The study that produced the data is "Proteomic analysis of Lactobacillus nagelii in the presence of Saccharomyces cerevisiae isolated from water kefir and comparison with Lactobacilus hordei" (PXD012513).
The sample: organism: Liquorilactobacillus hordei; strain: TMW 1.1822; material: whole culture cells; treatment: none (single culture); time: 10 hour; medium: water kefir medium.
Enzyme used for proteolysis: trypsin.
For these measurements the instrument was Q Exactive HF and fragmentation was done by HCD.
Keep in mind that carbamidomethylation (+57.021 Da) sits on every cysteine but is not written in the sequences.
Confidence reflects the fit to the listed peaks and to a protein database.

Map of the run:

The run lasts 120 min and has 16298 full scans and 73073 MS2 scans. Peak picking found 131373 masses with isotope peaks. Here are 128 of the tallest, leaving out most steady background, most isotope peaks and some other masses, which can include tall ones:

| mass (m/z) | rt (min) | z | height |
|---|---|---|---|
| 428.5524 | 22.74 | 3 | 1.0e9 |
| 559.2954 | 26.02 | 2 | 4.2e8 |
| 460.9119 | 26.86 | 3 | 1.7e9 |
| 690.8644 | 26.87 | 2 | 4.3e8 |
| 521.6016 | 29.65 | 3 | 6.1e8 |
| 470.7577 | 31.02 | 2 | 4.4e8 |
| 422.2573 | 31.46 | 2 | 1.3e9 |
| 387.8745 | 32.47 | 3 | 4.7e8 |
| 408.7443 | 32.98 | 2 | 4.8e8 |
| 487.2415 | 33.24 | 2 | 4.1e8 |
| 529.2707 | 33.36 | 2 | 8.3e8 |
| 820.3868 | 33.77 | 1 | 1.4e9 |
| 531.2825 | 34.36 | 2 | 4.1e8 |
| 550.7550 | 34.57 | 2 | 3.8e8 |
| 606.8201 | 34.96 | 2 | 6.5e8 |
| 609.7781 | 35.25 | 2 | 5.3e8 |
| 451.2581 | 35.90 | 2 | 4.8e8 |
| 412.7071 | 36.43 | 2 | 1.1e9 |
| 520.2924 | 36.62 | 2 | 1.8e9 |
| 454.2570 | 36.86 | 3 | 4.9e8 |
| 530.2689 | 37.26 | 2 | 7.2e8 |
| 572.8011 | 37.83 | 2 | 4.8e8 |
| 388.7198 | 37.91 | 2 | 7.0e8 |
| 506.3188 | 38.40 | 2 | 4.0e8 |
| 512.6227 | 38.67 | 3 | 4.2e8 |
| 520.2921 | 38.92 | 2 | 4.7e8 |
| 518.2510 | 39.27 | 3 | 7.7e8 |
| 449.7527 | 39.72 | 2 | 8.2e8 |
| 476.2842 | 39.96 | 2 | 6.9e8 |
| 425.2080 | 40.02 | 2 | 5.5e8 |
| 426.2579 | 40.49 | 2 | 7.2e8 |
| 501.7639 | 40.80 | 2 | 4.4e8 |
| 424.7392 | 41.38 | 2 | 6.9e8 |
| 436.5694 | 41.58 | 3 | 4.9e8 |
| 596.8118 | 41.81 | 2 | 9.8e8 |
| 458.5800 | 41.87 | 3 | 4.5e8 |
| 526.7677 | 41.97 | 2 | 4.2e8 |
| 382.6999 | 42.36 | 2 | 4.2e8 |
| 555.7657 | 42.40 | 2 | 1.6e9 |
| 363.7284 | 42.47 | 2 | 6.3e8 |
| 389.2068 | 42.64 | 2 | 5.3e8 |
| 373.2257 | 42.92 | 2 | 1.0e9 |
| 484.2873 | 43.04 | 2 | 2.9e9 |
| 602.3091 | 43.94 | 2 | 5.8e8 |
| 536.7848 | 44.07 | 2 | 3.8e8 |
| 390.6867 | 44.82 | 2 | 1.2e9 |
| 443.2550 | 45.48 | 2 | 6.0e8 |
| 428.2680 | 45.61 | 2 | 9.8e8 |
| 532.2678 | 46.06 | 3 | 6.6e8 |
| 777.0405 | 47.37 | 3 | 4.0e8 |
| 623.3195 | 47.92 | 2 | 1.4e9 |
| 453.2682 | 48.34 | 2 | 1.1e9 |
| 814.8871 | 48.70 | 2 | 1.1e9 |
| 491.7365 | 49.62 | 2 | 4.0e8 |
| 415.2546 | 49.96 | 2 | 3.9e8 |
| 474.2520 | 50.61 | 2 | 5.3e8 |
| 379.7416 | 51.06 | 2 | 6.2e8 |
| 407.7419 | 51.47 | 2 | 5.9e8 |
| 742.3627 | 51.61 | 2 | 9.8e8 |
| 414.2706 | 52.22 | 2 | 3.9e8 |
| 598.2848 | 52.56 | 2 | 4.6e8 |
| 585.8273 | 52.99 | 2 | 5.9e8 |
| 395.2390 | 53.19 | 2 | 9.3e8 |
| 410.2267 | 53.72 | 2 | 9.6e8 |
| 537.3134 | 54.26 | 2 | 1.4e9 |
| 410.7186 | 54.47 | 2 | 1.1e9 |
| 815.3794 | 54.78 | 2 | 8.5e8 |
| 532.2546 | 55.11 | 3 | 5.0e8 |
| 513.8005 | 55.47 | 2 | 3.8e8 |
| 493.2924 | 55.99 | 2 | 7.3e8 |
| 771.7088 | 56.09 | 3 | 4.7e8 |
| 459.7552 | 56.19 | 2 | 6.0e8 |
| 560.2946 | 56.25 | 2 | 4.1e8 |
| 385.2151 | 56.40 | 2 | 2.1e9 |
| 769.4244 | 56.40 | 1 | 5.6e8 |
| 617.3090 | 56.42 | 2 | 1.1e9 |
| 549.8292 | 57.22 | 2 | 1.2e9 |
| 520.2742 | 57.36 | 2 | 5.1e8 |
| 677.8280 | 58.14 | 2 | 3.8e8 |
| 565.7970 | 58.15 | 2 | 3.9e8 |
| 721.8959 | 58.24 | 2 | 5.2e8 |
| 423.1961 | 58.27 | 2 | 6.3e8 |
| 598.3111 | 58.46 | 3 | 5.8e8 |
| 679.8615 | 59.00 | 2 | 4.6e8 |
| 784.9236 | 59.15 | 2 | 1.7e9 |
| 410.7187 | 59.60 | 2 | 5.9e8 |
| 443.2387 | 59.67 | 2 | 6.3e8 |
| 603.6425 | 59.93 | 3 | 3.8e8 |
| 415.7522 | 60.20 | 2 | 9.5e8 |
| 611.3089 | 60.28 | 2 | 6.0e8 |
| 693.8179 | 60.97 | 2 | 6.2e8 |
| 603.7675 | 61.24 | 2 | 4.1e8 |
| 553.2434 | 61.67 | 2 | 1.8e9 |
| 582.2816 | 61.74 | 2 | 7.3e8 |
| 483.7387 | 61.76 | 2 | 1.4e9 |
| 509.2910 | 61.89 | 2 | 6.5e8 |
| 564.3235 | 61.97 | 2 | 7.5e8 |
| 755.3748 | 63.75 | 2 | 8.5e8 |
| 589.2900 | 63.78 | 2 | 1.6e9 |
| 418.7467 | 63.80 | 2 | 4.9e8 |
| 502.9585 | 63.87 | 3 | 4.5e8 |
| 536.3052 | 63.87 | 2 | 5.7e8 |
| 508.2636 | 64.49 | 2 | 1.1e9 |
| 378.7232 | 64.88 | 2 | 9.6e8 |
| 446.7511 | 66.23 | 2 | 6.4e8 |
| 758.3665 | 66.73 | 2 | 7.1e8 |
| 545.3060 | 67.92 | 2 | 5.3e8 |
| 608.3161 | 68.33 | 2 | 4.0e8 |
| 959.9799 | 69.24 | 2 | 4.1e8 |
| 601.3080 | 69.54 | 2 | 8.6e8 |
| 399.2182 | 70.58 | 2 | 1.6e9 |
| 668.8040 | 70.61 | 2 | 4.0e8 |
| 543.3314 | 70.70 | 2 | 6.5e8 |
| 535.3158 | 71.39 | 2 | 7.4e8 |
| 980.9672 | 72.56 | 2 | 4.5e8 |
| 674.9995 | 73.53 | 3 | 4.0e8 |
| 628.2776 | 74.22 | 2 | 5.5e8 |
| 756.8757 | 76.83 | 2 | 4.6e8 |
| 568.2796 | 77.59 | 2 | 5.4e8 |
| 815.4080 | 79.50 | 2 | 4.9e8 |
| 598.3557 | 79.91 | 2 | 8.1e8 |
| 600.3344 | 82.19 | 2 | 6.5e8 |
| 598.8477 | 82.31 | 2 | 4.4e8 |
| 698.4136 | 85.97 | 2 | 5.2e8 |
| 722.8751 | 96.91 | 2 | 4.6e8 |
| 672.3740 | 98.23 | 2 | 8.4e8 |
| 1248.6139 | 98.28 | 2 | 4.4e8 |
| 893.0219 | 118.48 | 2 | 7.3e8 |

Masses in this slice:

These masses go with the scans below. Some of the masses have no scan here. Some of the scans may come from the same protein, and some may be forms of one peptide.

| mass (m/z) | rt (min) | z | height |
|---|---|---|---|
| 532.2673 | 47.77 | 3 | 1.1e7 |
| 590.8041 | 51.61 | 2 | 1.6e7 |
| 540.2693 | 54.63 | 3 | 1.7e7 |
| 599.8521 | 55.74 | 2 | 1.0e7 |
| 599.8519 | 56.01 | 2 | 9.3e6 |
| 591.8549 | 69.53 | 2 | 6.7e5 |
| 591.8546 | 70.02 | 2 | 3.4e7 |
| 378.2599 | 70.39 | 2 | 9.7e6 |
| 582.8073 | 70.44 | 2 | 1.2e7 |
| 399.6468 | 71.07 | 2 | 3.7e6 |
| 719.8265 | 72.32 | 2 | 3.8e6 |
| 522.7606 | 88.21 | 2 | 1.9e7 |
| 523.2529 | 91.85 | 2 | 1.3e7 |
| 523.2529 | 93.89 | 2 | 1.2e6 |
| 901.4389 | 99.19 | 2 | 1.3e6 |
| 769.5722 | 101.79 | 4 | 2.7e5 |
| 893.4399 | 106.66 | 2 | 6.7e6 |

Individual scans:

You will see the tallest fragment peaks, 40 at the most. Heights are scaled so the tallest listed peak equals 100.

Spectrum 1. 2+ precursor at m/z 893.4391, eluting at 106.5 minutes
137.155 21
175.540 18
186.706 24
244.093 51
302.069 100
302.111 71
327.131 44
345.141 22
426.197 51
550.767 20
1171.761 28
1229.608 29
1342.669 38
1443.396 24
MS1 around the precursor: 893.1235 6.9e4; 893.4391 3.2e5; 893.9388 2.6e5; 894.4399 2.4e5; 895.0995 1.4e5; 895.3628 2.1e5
Candidate: NETVIEVFQDGYMLK - probable, 90%
Labelled peaks: y(9)(2+) = 550.767 | y(10) = 1229.608 | y(11) = 1342.669 | b(2) = 244.093 | b(3) = 345.141 | b(3)-H2O = 327.131 | b(4)-H2O = 426.197

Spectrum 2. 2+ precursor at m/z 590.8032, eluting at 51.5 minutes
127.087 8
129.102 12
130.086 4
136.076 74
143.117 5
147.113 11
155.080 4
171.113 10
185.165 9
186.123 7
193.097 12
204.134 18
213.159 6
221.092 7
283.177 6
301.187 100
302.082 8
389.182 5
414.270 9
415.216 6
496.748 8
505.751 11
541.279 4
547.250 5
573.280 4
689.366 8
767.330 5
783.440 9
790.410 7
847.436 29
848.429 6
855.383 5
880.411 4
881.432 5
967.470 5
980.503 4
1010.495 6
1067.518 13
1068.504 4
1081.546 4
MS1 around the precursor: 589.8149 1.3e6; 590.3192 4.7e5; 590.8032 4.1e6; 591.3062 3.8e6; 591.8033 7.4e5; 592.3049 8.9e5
Candidate: LGYGTM[+15.9949]QLPGK - secure, 99%
Labelled peaks: y(1) = 147.113 | y(2) = 204.134 | y(3) = 301.187 | y(4) = 414.270 | y(6) = 689.366 | y(7) = 790.410 | y(8) = 847.436 | y(9) = 1010.495 | y(9)(2+) = 505.751 | y(10) = 1067.518 | b(2) = 171.113 | b(7) = 767.330 | b(8) = 880.411 | y(1)-H2O = 129.102 | y(1)-NH3 = 130.086 | y(2)-H2O = 186.123 | y(3)-H2O = 283.177 | y(8)-CH4SO = 783.440 | y(8)-H2O(2+) = 415.216 | y(9)-H2O(2+) = 496.748 | a(2) = 143.117 | int. PG-CO = 127.087 | int. PG = 155.080 | int. GY-CO = 193.097 | int. GY = 221.092 | int. M[+15.9949]QL = 389.182 | Imm-Y = 136.076

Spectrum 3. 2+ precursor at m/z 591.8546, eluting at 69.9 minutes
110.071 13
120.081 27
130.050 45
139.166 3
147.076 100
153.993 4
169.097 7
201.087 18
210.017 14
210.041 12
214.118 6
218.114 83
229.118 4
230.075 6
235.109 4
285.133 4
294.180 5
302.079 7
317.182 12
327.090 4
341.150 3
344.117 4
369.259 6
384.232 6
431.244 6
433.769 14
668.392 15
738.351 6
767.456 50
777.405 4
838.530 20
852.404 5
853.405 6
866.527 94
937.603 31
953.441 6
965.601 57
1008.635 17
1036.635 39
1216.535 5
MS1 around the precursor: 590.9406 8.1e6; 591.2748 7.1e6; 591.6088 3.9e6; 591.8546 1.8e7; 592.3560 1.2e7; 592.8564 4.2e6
Candidate: VLRPAMVVVAQ - secure, 99%
Labelled peaks: y(1) = 147.076 | y(2) = 218.114 | y(3) = 317.182 | b(3) = 369.259 | b(6) = 668.392 | b(7) = 767.456 | b(7)(2+) = 384.232 | b(8) = 866.527 | b(8)(2+) = 433.769 | b(9) = 965.601 | b(10) = 1036.635 | y(1)-NH3 = 130.050 | y(2)-NH3 = 201.087 | a(8) = 838.530 | a(9) = 937.603 | a(10) = 1008.635 | int. PA = 169.097

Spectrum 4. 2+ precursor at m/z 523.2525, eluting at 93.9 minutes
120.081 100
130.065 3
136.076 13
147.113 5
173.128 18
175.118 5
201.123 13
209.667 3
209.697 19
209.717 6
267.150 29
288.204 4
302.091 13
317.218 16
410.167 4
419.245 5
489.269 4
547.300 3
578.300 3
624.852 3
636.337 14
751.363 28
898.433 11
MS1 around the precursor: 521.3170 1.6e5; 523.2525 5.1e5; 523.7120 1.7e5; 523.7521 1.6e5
Candidate: FFDFGN[+0.9840]GLK - secure, 98%
Labelled peaks: y(1) = 147.113 | y(3) = 317.218 | y(5) = 489.269 | y(6) = 636.337 | y(7) = 751.363 | y(8) = 898.433 | b(3) = 410.167 | a(2) = 267.150 | Imm-F = 120.081

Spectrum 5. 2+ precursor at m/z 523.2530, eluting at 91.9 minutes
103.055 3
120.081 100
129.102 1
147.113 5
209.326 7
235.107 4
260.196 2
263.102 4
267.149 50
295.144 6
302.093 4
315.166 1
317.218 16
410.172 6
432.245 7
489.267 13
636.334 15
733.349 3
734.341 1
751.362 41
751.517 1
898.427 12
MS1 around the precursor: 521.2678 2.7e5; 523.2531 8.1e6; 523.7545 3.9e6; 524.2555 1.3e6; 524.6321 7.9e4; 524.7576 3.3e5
Same precursor as scan 4, but 2 min earlier. Shared peaks include scan 4's b(3), y(1), y(3), y(5), y(6), y(7) and y(8).
Candidate: FFDFGN[+0.9840]GLK - secure, 99%
Labelled peaks: y(1) = 147.113 | y(2) = 260.196 | y(3) = 317.218 | y(4) = 432.245 | y(5) = 489.267 | y(6) = 636.334 | y(7) = 751.362 | y(8) = 898.427 | b(2) = 295.144 | b(3) = 410.172 | y(1)-H2O = 129.102 | y(7)-H2O = 733.349 | y(7)-NH3 = 734.341 | a(2) = 267.149 | int. FD-CO = 235.107 | int. FD = 263.102 | Imm-F = 120.081

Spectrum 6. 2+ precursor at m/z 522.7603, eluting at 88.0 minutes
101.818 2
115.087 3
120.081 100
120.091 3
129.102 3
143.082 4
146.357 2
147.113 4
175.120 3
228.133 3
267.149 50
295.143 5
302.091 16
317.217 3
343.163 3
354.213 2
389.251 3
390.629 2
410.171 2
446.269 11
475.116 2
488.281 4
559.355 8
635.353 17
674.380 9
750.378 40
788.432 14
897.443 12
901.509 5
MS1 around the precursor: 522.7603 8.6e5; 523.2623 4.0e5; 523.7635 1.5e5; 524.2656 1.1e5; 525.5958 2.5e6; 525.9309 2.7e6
Compared with scan 4, the neutral mass is about 0.98 Da lighter. The peaks in common include that scan's b(3), y(1) and y(3). Moved by the same mass: scan 4's y(5) to 488.281, y(6) to 635.353, y(7) to 750.378, y(8) to 897.443.
Candidate: FFDFGNGLK - secure, 99%
Labelled peaks: y(1) = 147.113 | y(3) = 317.217 | y(5) = 488.281 | y(6) = 635.353 | y(7) = 750.378 | y(8) = 897.443 | b(2) = 295.143 | b(3) = 410.171 | y(1)-H2O = 129.102 | a(2) = 267.149 | Imm-F = 120.081

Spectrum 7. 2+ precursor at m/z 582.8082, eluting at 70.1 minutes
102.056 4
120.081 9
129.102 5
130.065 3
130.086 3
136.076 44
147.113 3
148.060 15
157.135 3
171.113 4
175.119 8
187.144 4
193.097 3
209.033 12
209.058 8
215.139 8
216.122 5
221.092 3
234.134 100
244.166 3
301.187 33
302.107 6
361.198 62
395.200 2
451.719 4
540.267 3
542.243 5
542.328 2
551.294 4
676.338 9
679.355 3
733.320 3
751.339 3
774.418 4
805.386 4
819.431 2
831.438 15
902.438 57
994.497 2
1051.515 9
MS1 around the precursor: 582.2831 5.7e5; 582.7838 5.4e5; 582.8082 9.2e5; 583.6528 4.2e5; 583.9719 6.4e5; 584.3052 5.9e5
Compared with scan 2, the neutral mass is about 15.99 Da lighter. Shared peaks include scan 2's b(2), y(1) and y(3). Shifted by that mass: that scan's b(7) to 751.339, y(7) to 774.418, y(8) to 831.438, y(9) to 994.497, y(10) to 1051.515.
Candidate: LGYGTMQLPGK - secure, 99%
Labelled peaks: y(1) = 147.113 | y(3) = 301.187 | y(5) = 542.328 | y(7) = 774.418 | y(8) = 831.438 | y(9) = 994.497 | y(10) = 1051.515 | b(2) = 171.113 | b(7) = 751.339 | y(1)-H2O = 129.102 | y(1)-NH3 = 130.086 | Imm-Y = 136.076

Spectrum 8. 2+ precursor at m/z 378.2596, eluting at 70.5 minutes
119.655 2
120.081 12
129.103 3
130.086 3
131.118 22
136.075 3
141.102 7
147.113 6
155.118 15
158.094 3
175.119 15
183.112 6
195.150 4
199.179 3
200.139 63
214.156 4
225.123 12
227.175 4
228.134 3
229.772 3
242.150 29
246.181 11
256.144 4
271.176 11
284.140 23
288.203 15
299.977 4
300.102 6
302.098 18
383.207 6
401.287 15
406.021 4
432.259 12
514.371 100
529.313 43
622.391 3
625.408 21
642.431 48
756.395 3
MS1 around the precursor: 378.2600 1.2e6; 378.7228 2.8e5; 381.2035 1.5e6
Candidate: GLAIIIR - uncertain, 45%; or GIAILLR - uncertain, 45%
Mass alone cannot separate the I and L versions.
Labelled peaks, assuming the first: y(1) = 175.119 | y(2) = 288.203 | y(3) = 401.287 | y(4) = 514.371 | b(3) = 242.150 | y(1)-NH3 = 158.094 | y(2)-NH3 = 271.176 | a(3) = 214.156

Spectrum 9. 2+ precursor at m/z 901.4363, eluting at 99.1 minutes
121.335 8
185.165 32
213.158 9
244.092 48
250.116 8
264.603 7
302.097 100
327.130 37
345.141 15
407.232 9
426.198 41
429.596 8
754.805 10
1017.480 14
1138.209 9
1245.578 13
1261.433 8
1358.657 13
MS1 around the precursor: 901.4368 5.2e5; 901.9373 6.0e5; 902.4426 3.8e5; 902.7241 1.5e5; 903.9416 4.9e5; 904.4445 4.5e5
Relative to scan 1, this peptide measures about 15.99 Da heavier. Recurring here: scan 1's b(2) and b(3). Moved by the same mass: that scan's y(10) to 1245.578, y(11) to 1358.657.
Candidate: NETVIEVFQDGYM[+15.9949]LK - probable, 90%
Labelled peaks: y(3) = 407.232 | y(8) = 1017.480 | y(10) = 1245.578 | y(11) = 1358.657 | b(2) = 244.092 | b(3) = 345.141 | b(3)-H2O = 327.130 | b(4)-H2O = 426.198 | int. VI-CO = 185.165 | int. VI = 213.158

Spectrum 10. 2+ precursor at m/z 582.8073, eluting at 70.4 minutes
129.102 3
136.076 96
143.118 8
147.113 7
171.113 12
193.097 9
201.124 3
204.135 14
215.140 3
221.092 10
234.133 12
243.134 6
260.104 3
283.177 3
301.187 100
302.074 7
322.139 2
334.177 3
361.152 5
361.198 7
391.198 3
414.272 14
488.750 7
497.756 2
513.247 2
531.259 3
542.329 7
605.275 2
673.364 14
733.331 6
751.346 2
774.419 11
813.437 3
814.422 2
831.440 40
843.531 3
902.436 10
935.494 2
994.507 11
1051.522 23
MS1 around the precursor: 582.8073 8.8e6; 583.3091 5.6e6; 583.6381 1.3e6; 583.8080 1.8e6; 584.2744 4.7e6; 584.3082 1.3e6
The same precursor as scan 7 and at about the same time. The peaks in common include scan 7's b(7), y(1), y(3), y(5), y(7), y(8), y(9) and y(10).
Candidate: LGYGTMQLPGK - secure, 99%
Labelled peaks: y(1) = 147.113 | y(2) = 204.135 | y(3) = 301.187 | y(4) = 414.272 | y(5) = 542.329 | y(6) = 673.364 | y(7) = 774.419 | y(8) = 831.440 | y(9) = 994.507 | y(9)(2+) = 497.756 | y(10) = 1051.522 | b(2) = 171.113 | b(3) = 334.177 | b(4) = 391.198 | b(7) = 751.346 | y(1)-H2O = 129.102 | y(3)-H2O = 283.177 | y(8)-H2O = 813.437 | y(8)-NH3 = 814.422 | y(9)-H2O(2+) = 488.750 | b(6)-H2O = 605.275 | b(7)-H2O = 733.331 | a(2) = 143.118 | int. GY-CO = 193.097 | int. GY = 221.092 | int. MQ = 260.104 | int. YGT = 322.139 | int. TMQ = 361.152 | Imm-Y = 136.076

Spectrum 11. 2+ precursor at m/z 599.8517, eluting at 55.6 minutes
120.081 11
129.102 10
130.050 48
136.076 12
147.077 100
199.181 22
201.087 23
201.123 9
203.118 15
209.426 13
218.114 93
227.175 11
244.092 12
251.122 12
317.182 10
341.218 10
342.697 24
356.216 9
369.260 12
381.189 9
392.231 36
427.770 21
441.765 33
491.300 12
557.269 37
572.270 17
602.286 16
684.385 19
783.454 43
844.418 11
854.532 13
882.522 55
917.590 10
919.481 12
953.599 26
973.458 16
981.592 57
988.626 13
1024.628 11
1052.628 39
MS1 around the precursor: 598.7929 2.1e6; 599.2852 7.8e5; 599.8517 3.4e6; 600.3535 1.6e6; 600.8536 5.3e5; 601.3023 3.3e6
Relative to scan 3, this peptide measures about 15.99 Da heavier. Recurring here: that scan's b(3), y(1), y(2) and y(3). Moved by the same mass, divided by the ion's charge: that scan's b(6) to 684.385, b(7) to 783.454, b(7)(2+) to 392.231, b(8) to 882.522, b(8)(2+) to 441.765.
Candidate: VLRPAM[+15.9949]VVVAQ - secure, 99%
Labelled peaks: y(1) = 147.077 | y(2) = 218.114 | y(3) = 317.182 | b(3) = 369.260 | b(6) = 684.385 | b(6)(2+) = 342.697 | b(7) = 783.454 | b(7)(2+) = 392.231 | b(8) = 882.522 | b(8)(2+) = 441.765 | b(9) = 981.592 | b(9)(2+) = 491.300 | b(10) = 1052.628 | y(1)-NH3 = 130.050 | y(2)-NH3 = 201.087 | b(9)-CH4SO = 917.590 | b(10)-CH4SO = 988.626 | a(8) = 854.532 | a(9) = 953.599 | a(10) = 1024.628

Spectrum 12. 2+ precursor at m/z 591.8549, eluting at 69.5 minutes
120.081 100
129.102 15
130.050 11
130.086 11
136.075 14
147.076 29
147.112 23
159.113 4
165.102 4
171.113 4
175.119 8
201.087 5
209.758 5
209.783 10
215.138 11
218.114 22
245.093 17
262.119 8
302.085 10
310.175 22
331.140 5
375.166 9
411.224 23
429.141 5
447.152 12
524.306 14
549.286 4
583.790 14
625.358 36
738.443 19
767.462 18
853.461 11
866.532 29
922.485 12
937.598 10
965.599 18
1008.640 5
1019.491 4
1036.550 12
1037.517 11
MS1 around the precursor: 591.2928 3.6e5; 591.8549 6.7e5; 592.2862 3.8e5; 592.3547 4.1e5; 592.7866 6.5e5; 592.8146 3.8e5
Same precursor as scan 3 and at about the same time. The peaks in common include that scan's b(7), b(8), b(9), y(1) and y(2).
Candidate: VLRPAMVVVAQ - probable, 90%
Labelled peaks: y(1) = 147.076 | y(2) = 218.114 | b(7) = 767.462 | b(8) = 866.532 | b(9) = 965.599 | y(1)-NH3 = 130.050 | y(2)-NH3 = 201.087 | a(9) = 937.598

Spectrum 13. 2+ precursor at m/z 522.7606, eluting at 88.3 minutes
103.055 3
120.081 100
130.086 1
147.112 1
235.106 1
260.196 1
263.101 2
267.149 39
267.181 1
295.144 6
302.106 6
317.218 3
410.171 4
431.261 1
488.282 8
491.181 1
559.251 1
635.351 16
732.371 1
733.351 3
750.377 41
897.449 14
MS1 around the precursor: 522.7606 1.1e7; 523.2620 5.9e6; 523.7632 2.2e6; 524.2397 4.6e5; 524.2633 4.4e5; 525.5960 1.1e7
The same precursor as scan 6 and at about the same time. The peaks in common include scan 6's b(2), b(3), y(1), y(3), y(5), y(6), y(7) and y(8).
Candidate: FFDFGNGLK - secure, 99%
Labelled peaks: y(1) = 147.112 | y(2) = 260.196 | y(3) = 317.218 | y(4) = 431.261 | y(5) = 488.282 | y(6) = 635.351 | y(7) = 750.377 | y(8) = 897.449 | b(2) = 295.144 | b(3) = 410.171 | y(1)-NH3 = 130.086 | y(7)-H2O = 732.371 | y(7)-NH3 = 733.351 | a(2) = 267.149 | int. FD-CO = 235.106 | int. FD = 263.101 | Imm-F = 120.081

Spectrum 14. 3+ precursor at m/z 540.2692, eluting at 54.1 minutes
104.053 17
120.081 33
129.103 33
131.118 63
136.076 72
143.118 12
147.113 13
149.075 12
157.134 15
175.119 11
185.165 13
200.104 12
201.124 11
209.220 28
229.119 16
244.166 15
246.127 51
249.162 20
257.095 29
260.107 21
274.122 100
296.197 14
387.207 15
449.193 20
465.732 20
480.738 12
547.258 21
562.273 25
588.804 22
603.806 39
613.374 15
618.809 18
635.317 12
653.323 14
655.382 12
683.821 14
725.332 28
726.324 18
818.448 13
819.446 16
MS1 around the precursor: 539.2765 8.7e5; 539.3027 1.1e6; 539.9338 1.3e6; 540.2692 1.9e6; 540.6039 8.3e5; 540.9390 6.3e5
Candidate: KPNPESLQYLCNR - probable, 90%
Labelled peaks: y(1) = 175.119 | y(3) = 449.193 | y(4) = 562.273 | y(5) = 725.332 | b(6) = 653.323 | b(6)-H2O = 635.317 | Imm-Y = 136.076

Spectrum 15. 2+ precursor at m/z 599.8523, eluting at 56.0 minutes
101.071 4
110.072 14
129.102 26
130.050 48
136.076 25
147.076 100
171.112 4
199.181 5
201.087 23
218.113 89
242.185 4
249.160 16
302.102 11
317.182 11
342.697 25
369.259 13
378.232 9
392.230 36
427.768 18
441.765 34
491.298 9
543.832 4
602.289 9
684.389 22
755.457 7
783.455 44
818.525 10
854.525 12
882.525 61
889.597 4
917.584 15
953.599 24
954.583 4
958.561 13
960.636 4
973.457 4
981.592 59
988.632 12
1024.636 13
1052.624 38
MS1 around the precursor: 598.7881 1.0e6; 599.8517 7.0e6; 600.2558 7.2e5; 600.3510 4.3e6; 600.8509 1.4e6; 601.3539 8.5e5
Same precursor as scan 11 and at about the same time. The peaks in common include that scan's b(8), b(8)(2+), b(9), b(9)(2+), b(10), y(1), y(2) and y(3).
Candidate: VLRPAM[+15.9949]VVVAQ - secure, 99%
Labelled peaks: y(1) = 147.076 | y(2) = 218.113 | y(3) = 317.182 | b(3) = 369.259 | b(6) = 684.389 | b(6)(2+) = 342.697 | b(7) = 783.455 | b(7)(2+) = 392.230 | b(8) = 882.525 | b(8)(2+) = 441.765 | b(9) = 981.592 | b(9)(2+) = 491.298 | b(10) = 1052.624 | y(1)-NH3 = 130.050 | y(2)-NH3 = 201.087 | b(8)-CH4SO = 818.525 | b(10)-CH4SO = 988.632 | a(7) = 755.457 | a(8) = 854.525 | a(9) = 953.599 | a(10) = 1024.636 | int. VA = 171.112 | Imm-Q = 101.071

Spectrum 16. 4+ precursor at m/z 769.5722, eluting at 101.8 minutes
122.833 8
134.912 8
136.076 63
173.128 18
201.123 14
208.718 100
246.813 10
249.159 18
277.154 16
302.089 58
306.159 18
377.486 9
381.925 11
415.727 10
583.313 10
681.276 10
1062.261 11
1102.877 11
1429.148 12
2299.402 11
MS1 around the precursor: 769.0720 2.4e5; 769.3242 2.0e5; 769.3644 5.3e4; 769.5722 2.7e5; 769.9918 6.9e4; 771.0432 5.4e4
Candidate: unknown

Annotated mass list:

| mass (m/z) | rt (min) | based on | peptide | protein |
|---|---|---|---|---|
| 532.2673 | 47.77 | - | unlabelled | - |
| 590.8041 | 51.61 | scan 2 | LGYGTM[+15.9949]QLPGK | Aldo/keto reductase (A0A3Q8C8E5) |
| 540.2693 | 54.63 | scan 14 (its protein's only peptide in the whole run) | KPNPESLQYLCNR | Phosphoglycolate phosphatase (A0A3Q8C9P2) (rests on one peptide) |
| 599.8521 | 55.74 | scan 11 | VLRPAM[+15.9949]VVVAQ | grpE |
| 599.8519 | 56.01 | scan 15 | VLRPAM[+15.9949]VVVAQ | grpE |
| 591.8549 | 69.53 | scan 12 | VLRPAMVVVAQ | grpE |
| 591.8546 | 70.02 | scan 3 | VLRPAMVVVAQ | grpE |
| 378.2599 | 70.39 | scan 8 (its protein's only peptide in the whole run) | GLAIIIR (I or L uncertain) | VIP1 (rests on one peptide) |
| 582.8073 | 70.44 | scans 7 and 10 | LGYGTMQLPGK | Aldo/keto reductase (A0A3Q8C8E5) |
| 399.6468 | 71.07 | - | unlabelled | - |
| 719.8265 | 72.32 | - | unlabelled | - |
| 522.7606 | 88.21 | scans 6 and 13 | FFDFGNGLK | Aldo/keto reductase (A0A3Q8C8E5) |
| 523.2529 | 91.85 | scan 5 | FFDFGN[+0.9840]GLK | Aldo/keto reductase (A0A3Q8C8E5) |
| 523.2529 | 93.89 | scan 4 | FFDFGN[+0.9840]GLK | Aldo/keto reductase (A0A3Q8C8E5) |
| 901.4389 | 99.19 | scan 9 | NETVIEVFQDGYM[+15.9949]LK | grpE |
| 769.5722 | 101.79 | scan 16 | unlabelled | - |
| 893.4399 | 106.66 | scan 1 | NETVIEVFQDGYMLK | grpE |

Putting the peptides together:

- Scans 1, 3, 9, 11, 12 and 15: 2 peptides of Protein GrpE (grpE, A0A3Q8CCC1, Liquorilactobacillus hordei). These scans cover residues 177-191 and 194-204 of its 204 residues.
- Scans 2, 4, 5, 6, 7, 10 and 13: 2 peptides of Aldo/keto reductase (BSQ49_00595, A0A3Q8C8E5, Liquorilactobacillus hordei). These scans cover residues 4-12 and 16-26 of its 279 residues.